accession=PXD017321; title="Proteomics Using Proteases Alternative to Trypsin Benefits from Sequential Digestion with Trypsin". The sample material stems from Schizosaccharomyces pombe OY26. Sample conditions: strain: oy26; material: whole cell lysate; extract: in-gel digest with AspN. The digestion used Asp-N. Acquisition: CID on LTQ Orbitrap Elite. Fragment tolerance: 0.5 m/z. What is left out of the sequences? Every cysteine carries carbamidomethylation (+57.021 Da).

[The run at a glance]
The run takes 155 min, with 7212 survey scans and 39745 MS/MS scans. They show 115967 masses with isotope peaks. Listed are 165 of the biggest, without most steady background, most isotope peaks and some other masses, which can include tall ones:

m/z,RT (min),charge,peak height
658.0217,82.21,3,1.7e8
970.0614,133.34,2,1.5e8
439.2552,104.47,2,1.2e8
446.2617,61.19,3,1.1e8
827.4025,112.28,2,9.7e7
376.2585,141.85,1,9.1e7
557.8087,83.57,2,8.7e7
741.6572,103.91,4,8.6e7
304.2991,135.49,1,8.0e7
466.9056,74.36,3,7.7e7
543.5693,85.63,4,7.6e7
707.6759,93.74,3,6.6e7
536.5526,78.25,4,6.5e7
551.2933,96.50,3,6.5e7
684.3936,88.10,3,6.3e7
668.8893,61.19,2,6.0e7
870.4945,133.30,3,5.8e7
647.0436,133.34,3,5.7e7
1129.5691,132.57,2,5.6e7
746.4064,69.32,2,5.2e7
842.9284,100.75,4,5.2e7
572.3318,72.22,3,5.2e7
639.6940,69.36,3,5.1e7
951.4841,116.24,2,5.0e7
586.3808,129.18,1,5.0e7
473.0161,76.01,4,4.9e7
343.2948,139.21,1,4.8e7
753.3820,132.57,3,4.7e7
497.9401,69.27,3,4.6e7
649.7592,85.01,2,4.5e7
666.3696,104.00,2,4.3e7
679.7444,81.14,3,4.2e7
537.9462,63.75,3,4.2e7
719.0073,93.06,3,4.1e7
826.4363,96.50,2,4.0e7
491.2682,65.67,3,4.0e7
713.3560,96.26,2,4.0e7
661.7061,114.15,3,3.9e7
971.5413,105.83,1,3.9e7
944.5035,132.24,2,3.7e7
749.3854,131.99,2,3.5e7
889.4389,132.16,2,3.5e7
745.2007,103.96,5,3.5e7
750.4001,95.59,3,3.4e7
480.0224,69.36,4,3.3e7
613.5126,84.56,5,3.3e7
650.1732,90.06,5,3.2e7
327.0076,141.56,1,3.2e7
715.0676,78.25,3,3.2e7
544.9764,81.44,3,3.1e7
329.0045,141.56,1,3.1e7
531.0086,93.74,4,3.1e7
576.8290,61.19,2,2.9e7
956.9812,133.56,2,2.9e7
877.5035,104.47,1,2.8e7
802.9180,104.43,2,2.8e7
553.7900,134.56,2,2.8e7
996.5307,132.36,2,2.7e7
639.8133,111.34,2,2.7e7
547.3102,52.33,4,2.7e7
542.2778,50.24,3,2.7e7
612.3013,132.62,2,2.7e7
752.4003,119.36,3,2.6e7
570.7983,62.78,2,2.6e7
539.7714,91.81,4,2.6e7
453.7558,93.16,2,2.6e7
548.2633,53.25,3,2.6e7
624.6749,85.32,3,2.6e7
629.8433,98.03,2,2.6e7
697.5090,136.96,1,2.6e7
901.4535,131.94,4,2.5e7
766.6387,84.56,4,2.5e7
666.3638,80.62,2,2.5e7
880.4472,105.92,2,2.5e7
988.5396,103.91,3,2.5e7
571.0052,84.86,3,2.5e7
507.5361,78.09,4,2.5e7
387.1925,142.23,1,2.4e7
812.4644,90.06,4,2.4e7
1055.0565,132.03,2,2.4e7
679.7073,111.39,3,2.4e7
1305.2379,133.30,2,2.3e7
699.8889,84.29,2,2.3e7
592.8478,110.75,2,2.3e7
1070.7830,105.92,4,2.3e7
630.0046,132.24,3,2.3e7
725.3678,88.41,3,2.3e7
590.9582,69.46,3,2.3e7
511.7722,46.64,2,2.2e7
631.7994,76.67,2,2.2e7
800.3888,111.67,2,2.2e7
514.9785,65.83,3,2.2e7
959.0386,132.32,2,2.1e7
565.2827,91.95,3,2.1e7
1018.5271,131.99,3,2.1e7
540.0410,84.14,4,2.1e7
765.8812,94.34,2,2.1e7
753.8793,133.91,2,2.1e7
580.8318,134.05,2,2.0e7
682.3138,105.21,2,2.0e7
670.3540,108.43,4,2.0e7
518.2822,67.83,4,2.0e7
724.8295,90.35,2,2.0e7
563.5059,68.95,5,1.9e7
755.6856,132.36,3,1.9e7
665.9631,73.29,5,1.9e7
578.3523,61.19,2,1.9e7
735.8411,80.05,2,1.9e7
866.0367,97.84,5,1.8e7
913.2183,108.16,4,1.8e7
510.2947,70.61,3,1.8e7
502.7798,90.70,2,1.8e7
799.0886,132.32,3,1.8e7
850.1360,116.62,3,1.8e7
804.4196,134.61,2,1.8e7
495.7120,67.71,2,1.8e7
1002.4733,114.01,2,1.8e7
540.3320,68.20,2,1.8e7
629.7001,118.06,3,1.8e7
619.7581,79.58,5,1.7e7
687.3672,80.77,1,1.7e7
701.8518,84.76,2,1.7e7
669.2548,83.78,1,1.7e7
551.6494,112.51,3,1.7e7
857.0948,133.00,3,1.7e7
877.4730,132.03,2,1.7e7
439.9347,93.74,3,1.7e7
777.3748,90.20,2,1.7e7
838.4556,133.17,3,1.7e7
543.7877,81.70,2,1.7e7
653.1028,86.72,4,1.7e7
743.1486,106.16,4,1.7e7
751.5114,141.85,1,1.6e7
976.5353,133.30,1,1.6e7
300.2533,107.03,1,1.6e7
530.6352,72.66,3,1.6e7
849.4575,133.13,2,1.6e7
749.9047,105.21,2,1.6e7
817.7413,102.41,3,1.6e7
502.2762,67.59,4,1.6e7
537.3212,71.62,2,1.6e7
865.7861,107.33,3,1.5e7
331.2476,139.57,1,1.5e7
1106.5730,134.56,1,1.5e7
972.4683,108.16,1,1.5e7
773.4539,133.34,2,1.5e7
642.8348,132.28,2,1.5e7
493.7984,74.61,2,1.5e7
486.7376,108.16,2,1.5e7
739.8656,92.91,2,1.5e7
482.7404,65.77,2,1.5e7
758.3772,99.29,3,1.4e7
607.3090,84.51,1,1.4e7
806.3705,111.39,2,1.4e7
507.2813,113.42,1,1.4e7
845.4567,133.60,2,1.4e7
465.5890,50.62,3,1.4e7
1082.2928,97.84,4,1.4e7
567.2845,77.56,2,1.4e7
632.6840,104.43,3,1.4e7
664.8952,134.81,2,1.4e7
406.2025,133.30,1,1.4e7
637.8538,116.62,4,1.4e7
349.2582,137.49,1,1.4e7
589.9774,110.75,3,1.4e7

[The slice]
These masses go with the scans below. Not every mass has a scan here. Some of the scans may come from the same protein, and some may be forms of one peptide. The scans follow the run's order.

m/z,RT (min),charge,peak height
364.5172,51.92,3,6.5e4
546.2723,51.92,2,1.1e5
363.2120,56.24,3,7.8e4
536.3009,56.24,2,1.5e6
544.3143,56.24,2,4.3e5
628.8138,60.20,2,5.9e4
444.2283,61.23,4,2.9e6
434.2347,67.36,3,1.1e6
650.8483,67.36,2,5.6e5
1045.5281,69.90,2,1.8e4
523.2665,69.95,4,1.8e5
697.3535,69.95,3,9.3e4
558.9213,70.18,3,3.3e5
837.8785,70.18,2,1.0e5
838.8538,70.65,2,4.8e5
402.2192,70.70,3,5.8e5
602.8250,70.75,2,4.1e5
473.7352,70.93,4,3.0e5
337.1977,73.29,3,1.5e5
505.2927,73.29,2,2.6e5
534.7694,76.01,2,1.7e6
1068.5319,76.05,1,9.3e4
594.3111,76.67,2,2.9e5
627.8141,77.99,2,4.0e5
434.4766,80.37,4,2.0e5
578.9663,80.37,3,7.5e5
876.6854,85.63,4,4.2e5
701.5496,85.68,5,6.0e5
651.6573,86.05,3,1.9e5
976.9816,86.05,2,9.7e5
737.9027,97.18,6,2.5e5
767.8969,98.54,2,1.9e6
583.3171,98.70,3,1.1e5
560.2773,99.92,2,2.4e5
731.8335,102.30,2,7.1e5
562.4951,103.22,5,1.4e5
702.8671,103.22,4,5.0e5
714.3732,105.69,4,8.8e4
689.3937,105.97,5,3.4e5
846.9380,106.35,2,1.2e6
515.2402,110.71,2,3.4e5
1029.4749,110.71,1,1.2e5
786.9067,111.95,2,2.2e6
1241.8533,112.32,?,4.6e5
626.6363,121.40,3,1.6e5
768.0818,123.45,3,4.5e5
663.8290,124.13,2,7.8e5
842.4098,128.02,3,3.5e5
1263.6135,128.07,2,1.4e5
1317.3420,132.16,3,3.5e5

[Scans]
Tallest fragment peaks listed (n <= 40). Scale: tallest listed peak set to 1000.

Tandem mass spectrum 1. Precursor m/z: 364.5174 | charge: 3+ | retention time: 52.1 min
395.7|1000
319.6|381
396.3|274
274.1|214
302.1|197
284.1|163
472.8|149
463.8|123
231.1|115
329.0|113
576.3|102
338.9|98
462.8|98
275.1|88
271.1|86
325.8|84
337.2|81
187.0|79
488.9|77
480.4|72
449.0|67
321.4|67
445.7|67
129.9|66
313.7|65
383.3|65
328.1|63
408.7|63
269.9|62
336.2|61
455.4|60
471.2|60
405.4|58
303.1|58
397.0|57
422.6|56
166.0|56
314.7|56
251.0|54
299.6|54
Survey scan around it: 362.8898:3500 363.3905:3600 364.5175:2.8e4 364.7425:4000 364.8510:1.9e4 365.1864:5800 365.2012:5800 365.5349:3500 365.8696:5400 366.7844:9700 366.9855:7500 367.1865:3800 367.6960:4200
Assignments: 231.1 -> y4++; 576.3 -> y5 +D; 395.7 -> y7++ +TI; 488.9 -> y8++ +W; 302.1 -> b2 +DW; 284.1 -> b2-H2O; 274.1 -> a2
Peptide: DWTIDGEKK (0.99)

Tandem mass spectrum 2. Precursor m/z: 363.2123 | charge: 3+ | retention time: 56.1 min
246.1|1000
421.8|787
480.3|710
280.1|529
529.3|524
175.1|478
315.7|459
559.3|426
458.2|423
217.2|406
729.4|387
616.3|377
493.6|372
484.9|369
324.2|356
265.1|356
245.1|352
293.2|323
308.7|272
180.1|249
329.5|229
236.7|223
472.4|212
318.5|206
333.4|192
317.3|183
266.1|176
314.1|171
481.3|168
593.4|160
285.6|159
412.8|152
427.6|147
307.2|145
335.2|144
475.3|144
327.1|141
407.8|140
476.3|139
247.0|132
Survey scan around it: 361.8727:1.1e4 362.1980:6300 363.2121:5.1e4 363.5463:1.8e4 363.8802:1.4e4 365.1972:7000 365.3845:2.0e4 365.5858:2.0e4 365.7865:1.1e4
Assignments: 175.1 -> y1 +R; 246.1 -> y2 +A; 472.4 -> y4 +LI; 236.7 -> y4++; 529.3 -> y5 +G; 265.1 -> y5++; 315.7 -> y6++ +T; 458.2 -> b4; 559.3 -> b5 +T; 280.1 -> b5++; 616.3 -> b6 +G; 308.7 -> b6++; 421.8 -> b8++ +LI; 412.8 -> b8-H2O++; 180.1 -> b3++ or y3++; 729.4 -> y7 or b7
Peptide: DRSVTGLIAR (0.99)

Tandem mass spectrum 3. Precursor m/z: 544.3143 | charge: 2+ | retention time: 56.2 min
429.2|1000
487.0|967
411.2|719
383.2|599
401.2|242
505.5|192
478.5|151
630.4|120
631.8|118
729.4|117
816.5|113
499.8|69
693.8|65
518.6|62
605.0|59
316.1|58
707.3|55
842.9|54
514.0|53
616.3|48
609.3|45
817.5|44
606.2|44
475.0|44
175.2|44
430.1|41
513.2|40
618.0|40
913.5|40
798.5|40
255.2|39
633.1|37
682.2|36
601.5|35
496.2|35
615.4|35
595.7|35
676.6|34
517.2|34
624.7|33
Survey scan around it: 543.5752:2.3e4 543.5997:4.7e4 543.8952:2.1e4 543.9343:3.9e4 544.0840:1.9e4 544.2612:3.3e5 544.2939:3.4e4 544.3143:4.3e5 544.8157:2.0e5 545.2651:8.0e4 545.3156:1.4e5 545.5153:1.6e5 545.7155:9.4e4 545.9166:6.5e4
Assignments: 175.2 -> y1 +R; 630.4 -> y6; 816.5 -> y8 +SV; 487.0 -> y9++ +R; 616.3 -> b6; 913.5 -> b9 +LIA; 798.5 -> y8-H2O; 255.2 -> b2-NH3; 729.4 -> b7 or y7; 817.5 -> y8 iso1
Peptide: DRSVTGLIAR (0.99)

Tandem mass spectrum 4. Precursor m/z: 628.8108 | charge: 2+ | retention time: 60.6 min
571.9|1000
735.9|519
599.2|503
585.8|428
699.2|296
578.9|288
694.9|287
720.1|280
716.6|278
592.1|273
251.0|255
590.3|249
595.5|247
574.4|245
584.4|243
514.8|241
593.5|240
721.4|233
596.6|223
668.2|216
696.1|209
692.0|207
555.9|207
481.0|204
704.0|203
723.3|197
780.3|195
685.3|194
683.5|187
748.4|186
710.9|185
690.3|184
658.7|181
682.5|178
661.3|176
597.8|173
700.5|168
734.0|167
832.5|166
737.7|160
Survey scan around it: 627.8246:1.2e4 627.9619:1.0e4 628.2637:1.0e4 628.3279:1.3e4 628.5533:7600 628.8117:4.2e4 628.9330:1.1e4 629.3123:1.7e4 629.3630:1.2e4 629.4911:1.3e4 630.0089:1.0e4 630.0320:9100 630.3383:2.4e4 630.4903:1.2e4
Assignments: 574.4 -> y5; 721.4 -> y6 +F; 832.5 -> y7-NH3; 251.0 -> a2
Peptide: DYEQFKKEGL (0.60); other (0.40)

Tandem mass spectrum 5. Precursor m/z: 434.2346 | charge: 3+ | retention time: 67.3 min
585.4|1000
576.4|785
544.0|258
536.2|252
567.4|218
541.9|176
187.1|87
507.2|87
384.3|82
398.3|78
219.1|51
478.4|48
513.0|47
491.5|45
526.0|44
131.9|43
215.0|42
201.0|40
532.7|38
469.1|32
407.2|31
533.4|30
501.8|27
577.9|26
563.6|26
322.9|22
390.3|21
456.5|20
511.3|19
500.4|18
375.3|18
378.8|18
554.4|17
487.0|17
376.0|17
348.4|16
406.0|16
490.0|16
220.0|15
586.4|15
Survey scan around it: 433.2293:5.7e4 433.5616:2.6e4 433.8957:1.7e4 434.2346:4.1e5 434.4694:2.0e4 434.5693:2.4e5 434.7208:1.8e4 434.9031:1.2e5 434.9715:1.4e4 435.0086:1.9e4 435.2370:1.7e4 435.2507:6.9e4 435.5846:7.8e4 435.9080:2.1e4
Assignments: 131.9 -> y1 +L; 219.1 -> y2 +S; 544.0 -> y10++; 215.0 -> b2 +DV; 541.9 -> b10++; 585.4 -> b11++ +S; 576.4 -> b11-H2O++; 187.1 -> a2
Peptide: DVGKPYHIATSL (0.90)

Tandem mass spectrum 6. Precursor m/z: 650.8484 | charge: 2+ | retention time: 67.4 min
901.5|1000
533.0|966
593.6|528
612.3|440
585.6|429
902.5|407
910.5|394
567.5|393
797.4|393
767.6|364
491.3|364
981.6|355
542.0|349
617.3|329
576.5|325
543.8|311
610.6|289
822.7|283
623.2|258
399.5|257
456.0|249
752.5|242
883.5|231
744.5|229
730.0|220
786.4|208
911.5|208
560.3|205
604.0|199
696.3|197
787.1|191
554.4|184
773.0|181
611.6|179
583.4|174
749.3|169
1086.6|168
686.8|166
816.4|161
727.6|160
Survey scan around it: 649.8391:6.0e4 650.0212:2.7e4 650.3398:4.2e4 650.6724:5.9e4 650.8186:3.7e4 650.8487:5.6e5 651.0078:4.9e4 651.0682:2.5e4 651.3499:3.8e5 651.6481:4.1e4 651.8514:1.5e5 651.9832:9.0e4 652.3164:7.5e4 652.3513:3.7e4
Same neutral mass as scan 5, in a different charge state and at about the same time. Recurring here: that scan's b10++, b11++ and y10++.
Assignments: 901.5 -> y8; 1086.6 -> y10 +GK; 543.8 -> y10++; 593.6 -> y11++ +V; 797.4 -> b7; 910.5 -> b8 +I; 456.0 -> b8++; 981.6 -> b9 +A; 491.3 -> b9++; 542.0 -> b10++ +T; 585.6 -> b11++ +S; 786.4 -> y7-H2O; 883.5 -> y8-H2O; 902.5 -> y8 iso1; 911.5 -> b8 iso1
Peptide: DVGKPYHIATSL (0.99)

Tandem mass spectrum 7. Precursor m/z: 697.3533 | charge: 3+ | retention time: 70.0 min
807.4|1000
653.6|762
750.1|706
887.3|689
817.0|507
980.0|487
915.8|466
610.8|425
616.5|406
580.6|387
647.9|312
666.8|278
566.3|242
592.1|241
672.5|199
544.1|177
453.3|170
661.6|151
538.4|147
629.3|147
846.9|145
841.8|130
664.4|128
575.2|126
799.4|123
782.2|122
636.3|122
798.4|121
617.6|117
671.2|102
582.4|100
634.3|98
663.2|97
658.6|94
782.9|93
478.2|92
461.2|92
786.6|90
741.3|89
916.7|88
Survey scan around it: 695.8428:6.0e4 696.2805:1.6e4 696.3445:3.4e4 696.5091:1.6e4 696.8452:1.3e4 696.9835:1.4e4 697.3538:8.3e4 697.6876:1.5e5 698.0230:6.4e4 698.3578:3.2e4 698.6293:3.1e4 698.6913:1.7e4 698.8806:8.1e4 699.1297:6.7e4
Assignments: 478.2 -> y5; 592.1 -> y6 +N; 658.6 -> y12++; 616.5 -> y17+++; 629.3 -> b11++; 750.1 -> b13++ +EL; 807.4 -> b14++ +N; 887.3 -> b15++ +C; 915.8 -> b16++ +G; 610.8 -> b16+++; 653.6 -> b17+++ +Q; 672.5 -> b18+++ +G; 461.2 -> y5-NH3; 575.2 -> y6-NH3
Peptide: DKHEPAPLVRIELNCGQGG (0.90)

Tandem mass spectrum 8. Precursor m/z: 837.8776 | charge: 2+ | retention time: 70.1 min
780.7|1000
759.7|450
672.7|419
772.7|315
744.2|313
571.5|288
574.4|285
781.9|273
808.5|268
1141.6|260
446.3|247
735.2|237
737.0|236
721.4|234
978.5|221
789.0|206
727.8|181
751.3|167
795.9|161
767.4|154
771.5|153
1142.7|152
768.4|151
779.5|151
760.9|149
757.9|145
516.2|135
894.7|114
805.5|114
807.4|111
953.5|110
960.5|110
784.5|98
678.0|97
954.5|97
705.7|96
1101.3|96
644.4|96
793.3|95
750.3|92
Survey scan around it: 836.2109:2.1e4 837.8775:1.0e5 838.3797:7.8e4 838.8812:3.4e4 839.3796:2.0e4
Assignments: 446.3 -> y4; 574.4 -> y5 +K; 721.4 -> y6 +F; 978.5 -> y8 +EQ; 1141.6 -> y9 +Y; 571.5 -> y9++; 672.7 -> y11++ +SD; 737.0 -> y12++ +E; 780.7 -> y13++ +S; 744.2 -> b12++; 772.7 -> b13++ +G; 960.5 -> y8-H2O; 516.2 -> b5-H2O; 1142.7 -> y9 iso1
Peptide: DSESDYEQFKKEGL (0.99)

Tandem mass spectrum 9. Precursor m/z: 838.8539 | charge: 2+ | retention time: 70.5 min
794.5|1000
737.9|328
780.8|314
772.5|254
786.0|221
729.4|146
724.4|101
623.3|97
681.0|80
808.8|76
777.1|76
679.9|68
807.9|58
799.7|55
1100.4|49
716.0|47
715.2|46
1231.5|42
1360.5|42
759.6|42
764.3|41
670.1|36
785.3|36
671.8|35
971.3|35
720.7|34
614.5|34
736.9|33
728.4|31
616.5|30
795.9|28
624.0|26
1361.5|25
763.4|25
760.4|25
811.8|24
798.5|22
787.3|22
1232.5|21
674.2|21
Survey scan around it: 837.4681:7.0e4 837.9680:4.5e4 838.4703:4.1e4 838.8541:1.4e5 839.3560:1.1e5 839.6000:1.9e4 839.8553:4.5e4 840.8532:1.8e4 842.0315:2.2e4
Assignments: 724.4 -> y12++; 971.3 -> b8; 1100.4 -> b9 +E; 1231.5 -> b10 +M; 1360.5 -> b11 +E; 681.0 -> b11++; 737.9 -> b12++ +N; 794.5 -> b13++ +I; 772.5 -> y13-H2O++; 670.1 -> b6-NH3; 1232.5 -> b10 iso1; 1361.5 -> b11 iso1
Peptide: DNPECARQEMENIA (0.99)

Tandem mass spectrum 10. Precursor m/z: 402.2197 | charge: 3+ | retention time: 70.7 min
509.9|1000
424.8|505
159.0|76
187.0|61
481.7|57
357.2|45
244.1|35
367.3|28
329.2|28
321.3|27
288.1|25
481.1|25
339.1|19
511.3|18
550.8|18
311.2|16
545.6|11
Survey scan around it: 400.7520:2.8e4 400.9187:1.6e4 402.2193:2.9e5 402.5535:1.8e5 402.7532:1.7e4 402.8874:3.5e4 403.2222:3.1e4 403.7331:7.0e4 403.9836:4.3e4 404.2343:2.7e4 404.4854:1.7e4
Assignments: 288.1 -> y2 +LR; 424.8 -> y7++; 481.1 -> y8++ +L; 509.9 -> y9++ +G; 187.0 -> b2 +DA; 244.1 -> b3 +G; 357.2 -> b4 +L; 159.0 -> a2; 329.2 -> a4
Peptide: DAGLGARFELR (0.99)

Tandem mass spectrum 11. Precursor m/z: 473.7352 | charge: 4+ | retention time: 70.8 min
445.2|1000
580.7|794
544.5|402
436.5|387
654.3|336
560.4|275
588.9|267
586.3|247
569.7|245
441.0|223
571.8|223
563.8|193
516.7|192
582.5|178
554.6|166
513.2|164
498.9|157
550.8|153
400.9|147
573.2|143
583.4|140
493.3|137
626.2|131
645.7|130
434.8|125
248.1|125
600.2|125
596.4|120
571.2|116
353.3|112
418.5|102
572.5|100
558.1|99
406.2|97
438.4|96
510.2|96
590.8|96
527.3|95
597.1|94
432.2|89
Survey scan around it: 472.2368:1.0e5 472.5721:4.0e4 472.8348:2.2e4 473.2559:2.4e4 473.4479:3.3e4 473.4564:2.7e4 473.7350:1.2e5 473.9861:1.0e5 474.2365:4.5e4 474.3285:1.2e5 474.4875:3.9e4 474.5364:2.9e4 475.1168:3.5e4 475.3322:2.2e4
Assignments: 432.2 -> y3 +ERK; 498.9 -> y7++; 580.7 -> y8++ +Y; 654.3 -> y9++ +F; 436.5 -> y9+++; 586.3 -> b5; 600.2 -> b9++
Peptide: DARNEFYRFFNERK (0.99)

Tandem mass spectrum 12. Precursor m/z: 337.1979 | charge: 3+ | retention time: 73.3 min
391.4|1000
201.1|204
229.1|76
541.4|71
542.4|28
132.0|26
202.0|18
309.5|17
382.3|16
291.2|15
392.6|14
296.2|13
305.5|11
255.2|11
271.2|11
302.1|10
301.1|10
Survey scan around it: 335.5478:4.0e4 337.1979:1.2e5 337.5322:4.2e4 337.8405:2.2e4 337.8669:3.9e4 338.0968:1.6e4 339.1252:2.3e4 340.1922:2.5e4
Assignments: 132.0 -> y1 +L; 391.4 -> y7++; 229.1 -> b2 +DI; 201.1 -> a2
Peptide: DILSGRVHL (0.85); other (0.15)

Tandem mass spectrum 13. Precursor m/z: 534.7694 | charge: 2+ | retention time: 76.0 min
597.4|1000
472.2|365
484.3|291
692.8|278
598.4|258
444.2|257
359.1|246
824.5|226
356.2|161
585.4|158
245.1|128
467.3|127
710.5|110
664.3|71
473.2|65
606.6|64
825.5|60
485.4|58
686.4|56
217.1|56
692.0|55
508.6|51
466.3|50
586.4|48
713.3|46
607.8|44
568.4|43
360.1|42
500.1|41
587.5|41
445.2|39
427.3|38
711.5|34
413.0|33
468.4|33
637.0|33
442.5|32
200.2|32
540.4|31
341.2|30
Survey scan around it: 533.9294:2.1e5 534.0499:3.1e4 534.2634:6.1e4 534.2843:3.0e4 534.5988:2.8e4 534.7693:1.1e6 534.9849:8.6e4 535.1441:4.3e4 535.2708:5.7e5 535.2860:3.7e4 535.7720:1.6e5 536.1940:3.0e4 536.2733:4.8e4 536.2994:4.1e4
Assignments: 356.2 -> y3 +SIH; 484.3 -> y4 +Q; 597.4 -> y5 +I; 710.5 -> y6 +I; 824.5 -> y7 +N; 245.1 -> b2 +DE; 359.1 -> b3 +N; 472.2 -> b4 +I; 585.4 -> b5 +I; 713.3 -> b6 +Q; 466.3 -> y4-H2O; 467.3 -> y4-NH3; 341.2 -> b3-H2O; 568.4 -> b5-NH3; 217.1 -> a2; 444.2 -> a4; 360.1 -> b3 iso1; 468.4 -> y4-NH3 iso1; 473.2 -> b4 iso1; 485.4 -> y4 iso1; 586.4 -> b5 iso1; 598.4 -> y5 iso1; 711.5 -> y6 iso1; 825.5 -> y7 iso1
Peptide: DENIIQSIH (0.99)

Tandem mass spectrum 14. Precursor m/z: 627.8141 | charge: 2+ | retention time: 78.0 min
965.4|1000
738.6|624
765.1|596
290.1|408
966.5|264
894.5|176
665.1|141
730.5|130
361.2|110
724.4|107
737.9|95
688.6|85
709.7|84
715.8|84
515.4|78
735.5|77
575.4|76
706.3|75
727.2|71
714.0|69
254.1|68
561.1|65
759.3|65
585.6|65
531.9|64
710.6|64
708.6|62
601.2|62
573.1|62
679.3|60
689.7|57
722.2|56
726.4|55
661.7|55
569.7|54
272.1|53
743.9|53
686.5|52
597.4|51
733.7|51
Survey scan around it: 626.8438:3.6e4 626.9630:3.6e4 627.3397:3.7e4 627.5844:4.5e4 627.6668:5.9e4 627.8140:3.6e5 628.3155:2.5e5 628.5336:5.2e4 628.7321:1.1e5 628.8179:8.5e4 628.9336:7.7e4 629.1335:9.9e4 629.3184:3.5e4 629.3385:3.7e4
Assignments: 361.2 -> y4; 724.4 -> y7 +SYL; 894.5 -> b8; 706.3 -> y7-H2O; 601.2 -> b6-NH3; 290.1 -> y3 or b3; 965.4 -> y9 or b9
Peptide: DSSLKSYLAPSS (0.99)

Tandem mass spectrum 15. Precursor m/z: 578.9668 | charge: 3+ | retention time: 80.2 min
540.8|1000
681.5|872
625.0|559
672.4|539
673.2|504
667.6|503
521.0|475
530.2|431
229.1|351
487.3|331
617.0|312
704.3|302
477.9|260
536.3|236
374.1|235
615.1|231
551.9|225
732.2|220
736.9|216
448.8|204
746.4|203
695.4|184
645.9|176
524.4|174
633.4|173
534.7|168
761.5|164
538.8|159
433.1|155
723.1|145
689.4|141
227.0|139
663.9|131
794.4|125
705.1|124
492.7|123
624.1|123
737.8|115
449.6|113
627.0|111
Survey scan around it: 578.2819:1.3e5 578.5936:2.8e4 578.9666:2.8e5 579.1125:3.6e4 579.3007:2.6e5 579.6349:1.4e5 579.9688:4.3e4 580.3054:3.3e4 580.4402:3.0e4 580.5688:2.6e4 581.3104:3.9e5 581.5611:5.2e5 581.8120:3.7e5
Assignments: 374.1 -> y3 +PEE; 540.8 -> y13+++; 633.4 -> b5; 704.3 -> b6 +A; 625.0 -> b10++; 681.5 -> b11++ +L; 794.4 -> b13++ +PE; 530.2 -> b13+++; 551.9 -> y9++ or b9-H2O++
Peptide: DRMTEALRFKLPEE (0.99)

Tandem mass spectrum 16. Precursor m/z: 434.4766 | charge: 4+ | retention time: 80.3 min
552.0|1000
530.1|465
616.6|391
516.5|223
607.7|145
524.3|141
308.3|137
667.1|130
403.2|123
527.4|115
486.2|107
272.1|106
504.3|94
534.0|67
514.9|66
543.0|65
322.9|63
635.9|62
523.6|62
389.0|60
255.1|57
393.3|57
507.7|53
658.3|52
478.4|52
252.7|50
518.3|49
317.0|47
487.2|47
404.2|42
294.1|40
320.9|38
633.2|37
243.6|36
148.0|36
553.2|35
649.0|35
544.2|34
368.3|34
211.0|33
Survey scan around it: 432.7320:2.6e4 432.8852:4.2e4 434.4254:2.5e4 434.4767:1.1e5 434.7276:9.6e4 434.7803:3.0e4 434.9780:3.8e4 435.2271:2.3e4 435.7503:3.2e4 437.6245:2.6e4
Assignments: 148.0 -> y1 +E; 516.5 -> y8++; 552.0 -> y9++ +A; 616.6 -> y10++ +E; 667.1 -> y11++ +T; 272.1 -> b2 +DR; 403.2 -> b3 +M; 504.3 -> b4 +T; 633.2 -> b5 +E; 530.1 -> b13+++; 255.1 -> b2-NH3; 486.2 -> b4-H2O; 308.3 -> y5++ or b5-H2O++; 607.7 -> y10-H2O++ or y10-NH3++; 404.2 -> b3 iso1
Peptide: DRMTEALRFKLPEE (0.99)

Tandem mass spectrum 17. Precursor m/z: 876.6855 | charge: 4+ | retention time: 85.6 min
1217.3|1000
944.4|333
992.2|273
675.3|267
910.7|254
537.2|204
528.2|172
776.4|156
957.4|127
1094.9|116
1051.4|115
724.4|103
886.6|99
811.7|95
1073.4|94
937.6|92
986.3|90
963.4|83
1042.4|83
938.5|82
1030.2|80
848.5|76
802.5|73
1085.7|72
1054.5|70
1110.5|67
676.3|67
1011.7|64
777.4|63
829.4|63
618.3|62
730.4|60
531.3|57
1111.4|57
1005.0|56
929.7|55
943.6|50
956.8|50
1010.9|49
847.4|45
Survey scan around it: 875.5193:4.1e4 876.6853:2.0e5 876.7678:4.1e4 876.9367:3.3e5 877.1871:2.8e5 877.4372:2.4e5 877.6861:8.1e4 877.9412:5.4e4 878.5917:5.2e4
Assignments: 531.3 -> y5; 618.3 -> y6 +S; 675.3 -> y7 +G; 776.4 -> y8 +T; 847.4 -> y9 +A; 1051.4 -> b19++; 1094.9 -> b20++ +S; 811.7 -> b22+++ +PF; 1054.5 -> y12-H2O; 1085.7 -> b20-H2O++; 886.6 -> y19++ or b25+++; 676.3 -> y7 iso1; 777.4 -> y8 iso1
Peptide: DEPVEFLGKVETHNHPTAVSPFPGAATGSGGEIR (0.90)

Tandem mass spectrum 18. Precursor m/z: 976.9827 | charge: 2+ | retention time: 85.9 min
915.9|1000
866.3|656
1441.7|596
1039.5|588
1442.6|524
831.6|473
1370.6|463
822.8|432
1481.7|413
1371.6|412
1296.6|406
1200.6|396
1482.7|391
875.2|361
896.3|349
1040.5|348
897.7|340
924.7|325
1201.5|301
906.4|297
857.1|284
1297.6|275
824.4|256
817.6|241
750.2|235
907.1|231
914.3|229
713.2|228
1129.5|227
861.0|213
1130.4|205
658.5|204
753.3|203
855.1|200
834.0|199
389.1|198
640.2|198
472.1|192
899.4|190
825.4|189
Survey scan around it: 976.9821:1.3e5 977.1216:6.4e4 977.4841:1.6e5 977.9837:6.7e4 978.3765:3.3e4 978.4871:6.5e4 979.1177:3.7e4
Assignments: 753.3 -> y8; 824.4 -> y9 +A; 1039.5 -> y11 +SK; 1296.6 -> y14 +GSL; 713.2 -> y15++ +Q; 1481.7 -> y16 +G; 855.1 -> y19++ +GAV; 472.1 -> b5; 914.3 -> b10; 1129.5 -> b12 +SK; 1200.6 -> b13 +A; 1370.6 -> b15 +GL; 1441.7 -> b16 +A; 831.6 -> b18++ +GY; 817.6 -> y18-H2O++; 640.2 -> b7-NH3; 896.3 -> b10-H2O; 1040.5 -> y11 iso1; 1130.4 -> b12 iso1; 1201.5 -> b13 iso1; 1297.6 -> y14 iso1; 1371.6 -> b15 iso1; 1442.6 -> b16 iso1; 1482.7 -> y16 iso1
Peptide: DEGAVGQGSLSKAGLAGYSVS (0.99)

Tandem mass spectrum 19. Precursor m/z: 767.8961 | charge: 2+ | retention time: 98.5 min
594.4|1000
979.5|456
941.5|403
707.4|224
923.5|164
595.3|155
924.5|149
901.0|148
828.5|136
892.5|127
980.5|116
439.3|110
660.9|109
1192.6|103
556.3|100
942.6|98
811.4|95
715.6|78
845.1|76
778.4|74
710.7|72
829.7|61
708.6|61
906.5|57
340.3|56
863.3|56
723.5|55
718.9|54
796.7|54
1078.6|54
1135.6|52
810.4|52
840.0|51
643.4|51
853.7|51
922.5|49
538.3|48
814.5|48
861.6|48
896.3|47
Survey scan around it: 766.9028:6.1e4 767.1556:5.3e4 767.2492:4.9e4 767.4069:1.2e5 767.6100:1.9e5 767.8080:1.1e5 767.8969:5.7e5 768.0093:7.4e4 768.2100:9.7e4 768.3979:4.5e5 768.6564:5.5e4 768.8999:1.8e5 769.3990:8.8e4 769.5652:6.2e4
Assignments: 594.4 -> y5; 707.4 -> y6 +L; 778.4 -> y7 +A; 892.5 -> y8 +N; 979.5 -> y9 +S; 1078.6 -> y10 +V; 1135.6 -> y11 +G; 1192.6 -> y12 +G; 660.9 -> y14++ +GA; 556.3 -> b7; 643.4 -> b8 +S; 828.5 -> b10 +NA; 941.5 -> b11 +L; 439.3 -> b6-H2O; 538.3 -> b7-H2O; 810.4 -> b10-H2O; 811.4 -> b10-NH3; 923.5 -> b11-H2O; 595.3 -> y5 iso1; 708.6 -> y6 iso1; 942.6 -> b11 iso1; 980.5 -> y9 iso1
Peptide: DVGAGGVSNALPELVH (0.99)

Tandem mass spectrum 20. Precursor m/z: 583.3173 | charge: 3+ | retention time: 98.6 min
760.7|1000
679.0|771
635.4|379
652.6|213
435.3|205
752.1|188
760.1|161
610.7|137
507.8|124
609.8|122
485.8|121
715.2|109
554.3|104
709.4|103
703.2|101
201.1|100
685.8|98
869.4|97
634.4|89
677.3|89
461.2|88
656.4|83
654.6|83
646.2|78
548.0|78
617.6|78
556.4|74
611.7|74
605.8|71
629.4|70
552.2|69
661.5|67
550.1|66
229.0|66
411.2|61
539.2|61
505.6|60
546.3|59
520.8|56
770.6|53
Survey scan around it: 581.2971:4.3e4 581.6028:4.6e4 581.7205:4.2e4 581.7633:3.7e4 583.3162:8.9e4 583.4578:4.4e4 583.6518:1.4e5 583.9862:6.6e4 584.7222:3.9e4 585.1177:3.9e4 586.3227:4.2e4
Assignments: 869.4 -> y7; 435.3 -> y7++; 485.8 -> y8++ +T; 635.4 -> y10++ +IW; 679.0 -> y11++ +S; 760.7 -> y12++ +Y; 609.8 -> b10++; 461.2 -> b4-H2O; 201.1 -> a2
Peptide: DLYSIWTPQLRKVE (0.90)

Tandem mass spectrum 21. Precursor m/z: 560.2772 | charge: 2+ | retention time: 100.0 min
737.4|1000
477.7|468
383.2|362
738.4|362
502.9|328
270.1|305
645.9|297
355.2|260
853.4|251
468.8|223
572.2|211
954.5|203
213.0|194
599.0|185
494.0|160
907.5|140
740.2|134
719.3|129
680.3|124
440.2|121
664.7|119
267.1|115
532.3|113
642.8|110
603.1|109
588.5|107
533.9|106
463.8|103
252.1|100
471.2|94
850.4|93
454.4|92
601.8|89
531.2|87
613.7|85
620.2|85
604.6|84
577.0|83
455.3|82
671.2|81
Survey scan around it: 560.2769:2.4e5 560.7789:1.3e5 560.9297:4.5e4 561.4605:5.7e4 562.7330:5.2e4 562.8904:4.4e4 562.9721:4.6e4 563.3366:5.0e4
Assignments: 267.1 -> y2 +TF; 680.3 -> y5 +YHL; 737.4 -> y6 +G; 850.4 -> y7 +L; 907.5 -> y8 +G; 454.4 -> y8++; 502.9 -> y9++ +P; 213.0 -> b2 +DP; 270.1 -> b3 +G; 383.2 -> b4 +L; 440.2 -> b5 +G; 740.2 -> b7 +YH; 853.4 -> b8 +L; 954.5 -> b9 +T; 477.7 -> b9++; 719.3 -> y6-H2O; 252.1 -> b3-H2O; 355.2 -> a4; 738.4 -> y6 iso1
Peptide: DPGLGYHLTF (0.99)

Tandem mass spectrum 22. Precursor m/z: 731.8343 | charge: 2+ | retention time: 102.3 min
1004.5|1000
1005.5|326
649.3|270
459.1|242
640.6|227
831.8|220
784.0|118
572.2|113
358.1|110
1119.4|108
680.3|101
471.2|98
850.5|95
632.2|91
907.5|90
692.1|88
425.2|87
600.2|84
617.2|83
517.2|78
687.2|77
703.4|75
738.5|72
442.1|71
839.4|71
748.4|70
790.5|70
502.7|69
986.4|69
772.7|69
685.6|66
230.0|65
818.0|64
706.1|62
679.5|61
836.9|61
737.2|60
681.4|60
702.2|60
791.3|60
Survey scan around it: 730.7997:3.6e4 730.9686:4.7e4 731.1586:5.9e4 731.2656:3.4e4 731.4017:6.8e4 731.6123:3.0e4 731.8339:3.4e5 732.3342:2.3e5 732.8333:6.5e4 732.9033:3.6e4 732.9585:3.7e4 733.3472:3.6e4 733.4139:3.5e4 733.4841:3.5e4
Against scan 21, the neutral mass is about 343.11 Da heavier. Shared peaks include scan 21's y5, y6, y7, y8 and y9++. Shifted by that mass, divided by the ion's charge: scan 21's b9++ to 649.3 (b12++ here).
Assignments: 517.2 -> y4; 680.3 -> y5 +Y; 737.2 -> y6 +G; 850.5 -> y7 +L; 907.5 -> y8 +G; 1004.5 -> y9 +P; 502.7 -> y9++; 1119.4 -> y10 +D; 617.2 -> y11++ +N; 230.0 -> b2 +DN; 459.1 -> b4 +ND; 649.3 -> b12++; 986.4 -> y9-H2O; 442.1 -> b4-NH3; 1005.5 -> y9 iso1
Peptide: DNNDPGLGYHLTF (0.99)

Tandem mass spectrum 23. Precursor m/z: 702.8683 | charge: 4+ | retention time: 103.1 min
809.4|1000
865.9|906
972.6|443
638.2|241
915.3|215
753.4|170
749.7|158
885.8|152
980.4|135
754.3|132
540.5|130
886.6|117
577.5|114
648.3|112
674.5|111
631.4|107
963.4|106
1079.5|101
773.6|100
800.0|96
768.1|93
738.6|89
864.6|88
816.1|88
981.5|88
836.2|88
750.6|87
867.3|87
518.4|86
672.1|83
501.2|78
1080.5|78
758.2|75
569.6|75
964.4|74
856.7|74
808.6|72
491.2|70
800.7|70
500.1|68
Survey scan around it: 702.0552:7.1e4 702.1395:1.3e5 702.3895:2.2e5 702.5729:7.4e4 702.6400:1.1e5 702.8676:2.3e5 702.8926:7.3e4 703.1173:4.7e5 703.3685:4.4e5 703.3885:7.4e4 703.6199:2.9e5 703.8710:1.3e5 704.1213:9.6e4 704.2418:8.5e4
Assignments: 518.4 -> y4; 631.4 -> y5 +I; 569.6 -> y9++; 809.4 -> y13++; 865.9 -> y14++ +I; 577.5 -> y14+++; 915.3 -> y15++ +V; 816.1 -> y20+++; 753.4 -> b6; 980.4 -> b8 +IN; 1079.5 -> b9 +V; 540.5 -> b9++; 768.1 -> b13++; 501.2 -> y4-NH3; 856.7 -> y14-H2O++; 981.5 -> b8 iso1; 1080.5 -> b9 iso1
Peptide: DTFKNFINVITQLHKTNYIQAYH (0.99)

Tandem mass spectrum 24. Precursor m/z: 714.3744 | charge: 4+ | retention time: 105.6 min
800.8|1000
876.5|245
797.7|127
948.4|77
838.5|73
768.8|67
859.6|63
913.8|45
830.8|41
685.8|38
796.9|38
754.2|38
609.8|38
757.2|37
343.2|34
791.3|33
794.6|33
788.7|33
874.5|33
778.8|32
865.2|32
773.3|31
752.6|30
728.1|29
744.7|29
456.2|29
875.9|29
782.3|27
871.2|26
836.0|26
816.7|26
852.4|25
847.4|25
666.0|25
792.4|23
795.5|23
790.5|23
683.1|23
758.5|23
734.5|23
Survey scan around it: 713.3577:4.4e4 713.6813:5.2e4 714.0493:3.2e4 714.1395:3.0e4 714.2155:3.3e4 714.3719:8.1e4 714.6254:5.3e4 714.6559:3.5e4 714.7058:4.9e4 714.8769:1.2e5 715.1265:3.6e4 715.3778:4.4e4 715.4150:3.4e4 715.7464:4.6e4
Assignments: 800.8 -> y21+++; 343.2 -> b3 +DLN; 456.2 -> b4 +I; 773.3 -> b7 +PGY
Peptide: DLNIPGYKQPWELDVGKPYHIATSL (0.90)

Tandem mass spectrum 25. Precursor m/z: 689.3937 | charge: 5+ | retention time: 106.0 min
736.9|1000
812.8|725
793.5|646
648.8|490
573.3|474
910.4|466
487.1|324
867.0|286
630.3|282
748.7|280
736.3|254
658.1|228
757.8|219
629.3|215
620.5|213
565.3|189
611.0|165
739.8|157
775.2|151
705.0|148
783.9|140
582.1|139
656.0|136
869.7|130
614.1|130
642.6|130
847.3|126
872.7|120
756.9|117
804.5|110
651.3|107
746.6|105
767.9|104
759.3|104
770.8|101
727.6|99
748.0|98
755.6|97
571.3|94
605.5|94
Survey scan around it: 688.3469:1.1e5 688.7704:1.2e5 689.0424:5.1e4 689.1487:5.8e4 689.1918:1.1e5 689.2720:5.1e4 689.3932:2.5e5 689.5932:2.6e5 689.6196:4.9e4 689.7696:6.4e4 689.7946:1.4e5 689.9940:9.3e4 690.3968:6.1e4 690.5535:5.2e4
Assignments: 630.3 -> y6; 487.1 -> y9++ +RSV; 910.4 -> y17++; 571.3 -> b5; 705.0 -> b13++; 748.7 -> b14++ +S; 812.8 -> b15++ +K
Peptide: DAVERVLRMPAVASKSFLITIGDRSVTGLIAR picked at isotope +1 (0.90)

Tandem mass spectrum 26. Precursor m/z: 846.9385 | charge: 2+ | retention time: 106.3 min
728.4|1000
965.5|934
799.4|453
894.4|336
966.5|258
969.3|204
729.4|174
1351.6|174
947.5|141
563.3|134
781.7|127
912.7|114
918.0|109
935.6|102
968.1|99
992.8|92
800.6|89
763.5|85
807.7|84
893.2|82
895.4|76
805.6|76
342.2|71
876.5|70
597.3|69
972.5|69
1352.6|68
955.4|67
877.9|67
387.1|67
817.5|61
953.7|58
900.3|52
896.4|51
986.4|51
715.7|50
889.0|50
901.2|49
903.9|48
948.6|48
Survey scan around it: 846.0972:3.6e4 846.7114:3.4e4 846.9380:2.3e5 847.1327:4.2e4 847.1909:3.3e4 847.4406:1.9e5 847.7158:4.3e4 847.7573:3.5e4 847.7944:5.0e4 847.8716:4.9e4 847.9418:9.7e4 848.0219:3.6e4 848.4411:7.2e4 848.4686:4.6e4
Assignments: 342.2 -> y3 +PIL; 728.4 -> y7; 799.4 -> y8 +A; 894.4 -> b8; 965.5 -> b9 +A; 1351.6 -> b13; 763.5 -> b7-H2O; 876.5 -> b8-H2O; 947.5 -> b9-H2O; 729.4 -> y7 iso1; 800.6 -> y8 iso1; 895.4 -> b8 iso1; 948.6 -> b9-H2O iso1; 966.5 -> b9 iso1; 1352.6 -> b13 iso1
Peptide: DSSLKSYLAPSSDPIL (0.90)

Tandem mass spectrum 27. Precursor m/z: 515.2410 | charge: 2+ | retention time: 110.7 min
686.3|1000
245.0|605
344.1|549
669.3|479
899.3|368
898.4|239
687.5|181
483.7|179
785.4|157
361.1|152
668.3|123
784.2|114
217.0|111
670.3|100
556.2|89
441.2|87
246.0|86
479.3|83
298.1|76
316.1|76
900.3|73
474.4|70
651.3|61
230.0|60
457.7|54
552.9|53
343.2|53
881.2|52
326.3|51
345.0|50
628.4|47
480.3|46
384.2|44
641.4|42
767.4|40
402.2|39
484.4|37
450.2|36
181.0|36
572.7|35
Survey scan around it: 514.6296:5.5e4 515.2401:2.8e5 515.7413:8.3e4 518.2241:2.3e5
Assignments: 361.1 -> y3 +DNL; 686.3 -> y6 +PDL; 785.4 -> y7 +V; 245.0 -> b2 +DE; 344.1 -> b3 +V; 441.2 -> b4 +P; 556.2 -> b5 +D; 669.3 -> b6 +L; 784.2 -> b7 +D; 898.4 -> b8 +N; 343.2 -> y3-H2O; 668.3 -> y6-H2O; 767.4 -> y7-H2O; 651.3 -> b6-H2O; 881.2 -> b8-NH3; 217.0 -> a2; 316.1 -> a3; 670.3 -> b6 iso1
Peptide: DEVPDLDNL (0.99)

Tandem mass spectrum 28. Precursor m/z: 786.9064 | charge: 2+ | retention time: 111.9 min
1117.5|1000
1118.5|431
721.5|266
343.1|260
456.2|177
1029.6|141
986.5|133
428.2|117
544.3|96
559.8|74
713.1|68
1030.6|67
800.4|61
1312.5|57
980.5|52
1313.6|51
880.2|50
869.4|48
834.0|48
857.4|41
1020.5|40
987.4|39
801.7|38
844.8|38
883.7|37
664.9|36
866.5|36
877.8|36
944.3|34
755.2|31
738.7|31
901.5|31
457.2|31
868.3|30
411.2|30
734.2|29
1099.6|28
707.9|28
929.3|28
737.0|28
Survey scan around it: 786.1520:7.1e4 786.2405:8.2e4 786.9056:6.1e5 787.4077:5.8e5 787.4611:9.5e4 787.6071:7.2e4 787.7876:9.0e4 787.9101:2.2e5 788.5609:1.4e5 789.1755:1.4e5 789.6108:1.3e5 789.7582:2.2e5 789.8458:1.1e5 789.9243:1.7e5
Assignments: 544.3 -> y4; 800.4 -> y6 +KQ; 1020.5 -> y8 +GY; 1117.5 -> y9 +P; 343.1 -> b3 +DLN; 456.2 -> b4 +I; 901.5 -> b8; 1029.6 -> b9 +Q; 1312.5 -> b11 +PW; 721.5 -> b12++ +E; 1099.6 -> y9-H2O; 428.2 -> a4; 457.2 -> b4 iso1; 1030.6 -> b9 iso1; 1118.5 -> y9 iso1; 1313.6 -> b11 iso1
Peptide: DLNIPGYKQPWEL (0.99)

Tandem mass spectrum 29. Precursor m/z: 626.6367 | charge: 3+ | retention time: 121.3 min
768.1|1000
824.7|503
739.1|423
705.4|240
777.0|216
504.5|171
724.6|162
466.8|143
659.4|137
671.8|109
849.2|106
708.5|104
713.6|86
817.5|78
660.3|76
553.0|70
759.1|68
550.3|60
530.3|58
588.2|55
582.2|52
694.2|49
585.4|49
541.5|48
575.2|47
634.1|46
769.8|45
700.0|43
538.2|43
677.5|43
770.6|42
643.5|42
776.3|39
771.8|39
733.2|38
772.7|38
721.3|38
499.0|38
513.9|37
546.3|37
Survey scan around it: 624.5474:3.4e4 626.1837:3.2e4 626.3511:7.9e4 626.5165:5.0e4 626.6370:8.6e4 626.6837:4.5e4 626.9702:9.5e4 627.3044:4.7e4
Assignments: 546.3 -> y4; 659.4 -> y5 +L; 817.5 -> y7 +SA; 724.6 -> y12++; 768.1 -> y13++ +S; 824.7 -> y14++ +I; 849.2 -> b15++; 660.3 -> y5 iso1
Peptide: DDISEEMLKSALNHLY (0.99)

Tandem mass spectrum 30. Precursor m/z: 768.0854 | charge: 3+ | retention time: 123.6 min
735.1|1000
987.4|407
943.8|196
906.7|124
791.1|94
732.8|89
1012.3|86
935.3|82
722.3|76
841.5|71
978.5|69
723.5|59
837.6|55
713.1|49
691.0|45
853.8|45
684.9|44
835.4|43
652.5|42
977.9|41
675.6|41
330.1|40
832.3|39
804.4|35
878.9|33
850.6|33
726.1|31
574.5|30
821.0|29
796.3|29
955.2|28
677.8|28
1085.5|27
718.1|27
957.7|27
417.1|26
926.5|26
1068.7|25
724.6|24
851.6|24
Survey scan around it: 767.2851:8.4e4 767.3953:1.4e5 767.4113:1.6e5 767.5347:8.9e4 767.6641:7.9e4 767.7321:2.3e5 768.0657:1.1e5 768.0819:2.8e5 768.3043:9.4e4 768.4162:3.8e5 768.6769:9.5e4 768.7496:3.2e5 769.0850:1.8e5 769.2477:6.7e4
Assignments: 330.1 -> y3 +PVD; 417.1 -> y4 +S; 722.3 -> y7 +TGF; 835.4 -> y8 +I; 677.8 -> b13++; 791.1 -> b15++ +II; 841.5 -> b16++ +T; 943.8 -> b18++ +GF; 987.4 -> y19++ or b19++
Peptide: DGREKSVTAPLSLIITGFSPVD (0.90)

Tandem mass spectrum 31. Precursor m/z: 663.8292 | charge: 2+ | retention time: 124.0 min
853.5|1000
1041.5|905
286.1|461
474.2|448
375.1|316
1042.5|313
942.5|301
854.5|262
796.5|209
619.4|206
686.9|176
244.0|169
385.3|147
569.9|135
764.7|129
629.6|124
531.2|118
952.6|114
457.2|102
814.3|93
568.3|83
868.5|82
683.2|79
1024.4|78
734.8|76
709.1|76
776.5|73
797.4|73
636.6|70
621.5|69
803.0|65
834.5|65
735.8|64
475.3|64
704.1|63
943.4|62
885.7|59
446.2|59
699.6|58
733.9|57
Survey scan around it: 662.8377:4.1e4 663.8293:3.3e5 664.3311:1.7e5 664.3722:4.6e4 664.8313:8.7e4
Assignments: 286.1 -> y3 +PVA; 385.3 -> y4 +V; 796.5 -> y7 +PWQ; 853.5 -> y8 +G; 952.6 -> y9 +V; 244.0 -> b2 +DQ; 375.1 -> b3 +M; 474.2 -> b4 +V; 531.2 -> b5 +G; 814.3 -> b7 +PW; 942.5 -> b8 +Q; 1041.5 -> b9 +V; 457.2 -> b4-NH3; 1024.4 -> b9-NH3; 446.2 -> a4; 475.3 -> b4 iso1; 854.5 -> y8 iso1; 943.4 -> b8 iso1; 1042.5 -> b9 iso1
Peptide: DQMVGPWQVPVA (0.99)

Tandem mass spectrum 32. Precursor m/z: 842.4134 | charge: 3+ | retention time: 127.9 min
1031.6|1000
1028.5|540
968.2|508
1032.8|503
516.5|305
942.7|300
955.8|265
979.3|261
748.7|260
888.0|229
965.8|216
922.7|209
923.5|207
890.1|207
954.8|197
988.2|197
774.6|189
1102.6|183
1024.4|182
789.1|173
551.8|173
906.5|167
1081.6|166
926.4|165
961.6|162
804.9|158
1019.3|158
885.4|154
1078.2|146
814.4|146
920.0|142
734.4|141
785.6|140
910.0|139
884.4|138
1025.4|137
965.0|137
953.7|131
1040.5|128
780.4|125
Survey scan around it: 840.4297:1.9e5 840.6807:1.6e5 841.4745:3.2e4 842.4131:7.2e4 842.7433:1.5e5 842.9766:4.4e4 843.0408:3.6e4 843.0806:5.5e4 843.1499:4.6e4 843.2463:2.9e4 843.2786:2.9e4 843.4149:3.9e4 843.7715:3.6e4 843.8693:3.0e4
Assignments: 1031.6 -> y9; 516.5 -> y9++; 1102.6 -> y10 +A; 890.1 -> y17++; 954.8 -> y18++ +E; 1028.5 -> y19++ +F; 988.2 -> b20++
Peptide: DNAAVFEGNSGTLFAPVNGIWSMK (0.60); other (0.40)

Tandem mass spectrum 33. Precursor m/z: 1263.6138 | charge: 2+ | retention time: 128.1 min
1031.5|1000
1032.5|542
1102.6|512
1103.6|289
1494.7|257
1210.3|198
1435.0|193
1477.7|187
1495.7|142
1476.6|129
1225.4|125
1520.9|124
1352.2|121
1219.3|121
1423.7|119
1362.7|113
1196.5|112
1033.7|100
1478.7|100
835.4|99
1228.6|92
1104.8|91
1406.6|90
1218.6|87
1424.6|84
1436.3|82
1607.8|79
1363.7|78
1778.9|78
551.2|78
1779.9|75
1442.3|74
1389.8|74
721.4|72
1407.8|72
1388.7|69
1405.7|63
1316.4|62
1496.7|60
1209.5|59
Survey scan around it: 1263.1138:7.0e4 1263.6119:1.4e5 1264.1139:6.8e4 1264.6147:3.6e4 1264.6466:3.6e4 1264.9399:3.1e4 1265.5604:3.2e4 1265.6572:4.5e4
Assignments: 551.2 -> y4; 721.4 -> y6 +GI; 835.4 -> y7 +N; 1031.5 -> y9 +PV; 1102.6 -> y10 +A; 1362.7 -> y12 +LF; 1520.9 -> y14 +GT; 1607.8 -> y15 +S; 1778.9 -> y17 +GN; 1423.7 -> b14; 1494.7 -> b15 +A; 1405.7 -> b14-H2O; 1406.6 -> b14-NH3; 1476.6 -> b15-H2O; 1477.7 -> b15-NH3; 1032.5 -> y9 iso1; 1103.6 -> y10 iso1; 1363.7 -> y12 iso1; 1424.6 -> b14 iso1; 1478.7 -> b15-NH3 iso1; 1495.7 -> b15 iso1; 1779.9 -> y17 iso1
Peptide: DNAAVFEGNSGTLFAPVNGIWSMK picked at isotope +1 (0.90)

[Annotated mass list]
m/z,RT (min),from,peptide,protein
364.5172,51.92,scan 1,DWTIDGEKK,ade3
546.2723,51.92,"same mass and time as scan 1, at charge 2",DWTIDGEKK,ade3
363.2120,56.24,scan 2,DRSVTGLIAR,ade3
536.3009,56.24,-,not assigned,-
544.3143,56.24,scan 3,DRSVTGLIAR,ade3
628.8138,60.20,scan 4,DYEQFKKEGL (uncertain),"ade3, if the peptide is right"
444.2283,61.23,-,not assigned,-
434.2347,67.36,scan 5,DVGKPYHIATSL,ade3
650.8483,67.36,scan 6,DVGKPYHIATSL,ade3
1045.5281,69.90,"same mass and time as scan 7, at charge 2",DKHEPAPLVRIELNCGQGG,ade3
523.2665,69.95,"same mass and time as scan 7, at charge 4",DKHEPAPLVRIELNCGQGG,ade3
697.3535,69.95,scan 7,DKHEPAPLVRIELNCGQGG,ade3
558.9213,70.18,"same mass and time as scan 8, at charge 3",DSESDYEQFKKEGL,ade3
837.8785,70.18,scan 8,DSESDYEQFKKEGL,ade3
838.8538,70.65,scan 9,DNPECARQEMENIA,ade3
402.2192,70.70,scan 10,DAGLGARFELR,ade3
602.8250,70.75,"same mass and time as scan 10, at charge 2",DAGLGARFELR,ade3
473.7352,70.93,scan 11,DARNEFYRFFNERK,ade3
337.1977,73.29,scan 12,DILSGRVHL,ade3
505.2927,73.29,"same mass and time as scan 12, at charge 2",DILSGRVHL,ade3
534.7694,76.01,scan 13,DENIIQSIH,ade3
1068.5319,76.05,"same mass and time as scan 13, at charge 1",DENIIQSIH,ade3
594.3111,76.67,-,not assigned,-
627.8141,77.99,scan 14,DSSLKSYLAPSS,ade3
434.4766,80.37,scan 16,DRMTEALRFKLPEE,ade3
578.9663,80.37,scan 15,DRMTEALRFKLPEE,ade3
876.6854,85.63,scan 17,DEPVEFLGKVETHNHPTAVSPFPGAATGSGGEIR,ade3
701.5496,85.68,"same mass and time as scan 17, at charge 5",DEPVEFLGKVETHNHPTAVSPFPGAATGSGGEIR,ade3
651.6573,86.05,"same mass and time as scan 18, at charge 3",DEGAVGQGSLSKAGLAGYSVS,ade3
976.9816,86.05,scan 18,DEGAVGQGSLSKAGLAGYSVS,ade3
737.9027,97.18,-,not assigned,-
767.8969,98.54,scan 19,DVGAGGVSNALPELVH,ade3
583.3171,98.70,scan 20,DLYSIWTPQLRKVE,ade3
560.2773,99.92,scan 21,DPGLGYHLTF,ade3
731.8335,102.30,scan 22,DNNDPGLGYHLTF,ade3
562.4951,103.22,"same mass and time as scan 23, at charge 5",DTFKNFINVITQLHKTNYIQAYH,ade3
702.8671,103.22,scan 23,DTFKNFINVITQLHKTNYIQAYH,ade3
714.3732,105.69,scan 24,DLNIPGYKQPWELDVGKPYHIATSL,ade3
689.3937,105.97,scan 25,DAVERVLRMPAVASKSFLITIGDRSVTGLIAR picked at isotope +1,ade3
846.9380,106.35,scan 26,DSSLKSYLAPSSDPIL,ade3
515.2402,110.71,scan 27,DEVPDLDNL,ade3
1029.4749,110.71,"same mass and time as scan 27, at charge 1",DEVPDLDNL,ade3
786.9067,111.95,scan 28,DLNIPGYKQPWEL,ade3
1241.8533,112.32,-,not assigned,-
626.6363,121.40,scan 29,DDISEEMLKSALNHLY,ade3
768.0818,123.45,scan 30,DGREKSVTAPLSLIITGFSPVD,ade3
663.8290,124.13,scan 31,DQMVGPWQVPVA,ade3
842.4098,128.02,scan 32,DNAAVFEGNSGTLFAPVNGIWSMK (uncertain),"ade3, if the peptide is right"
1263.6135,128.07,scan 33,DNAAVFEGNSGTLFAPVNGIWSMK picked at isotope +1,ade3
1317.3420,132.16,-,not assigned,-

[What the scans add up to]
- Scans 1, 2, 3, 5, 6, 7, 8, 9, 10, 11, 12, 13, 14, 15, 16, 17, 18, 19, 20, 21, 22, 23, 24, 25, 26, 27, 28, 29, 30, 31 and 33: 28 peptides of Phosphoribosylformylglycinamidine synthase (ade3, O14228). These scans cover residues 113-142, 147-165, 232-240, 265-368, 498-533, 632-691, 803-838, 871-902, 1018-1044, 1094-1102, 1135-1148 and 1228-1241 of its 1323 residues. Scans 4 and 32 may belong here too.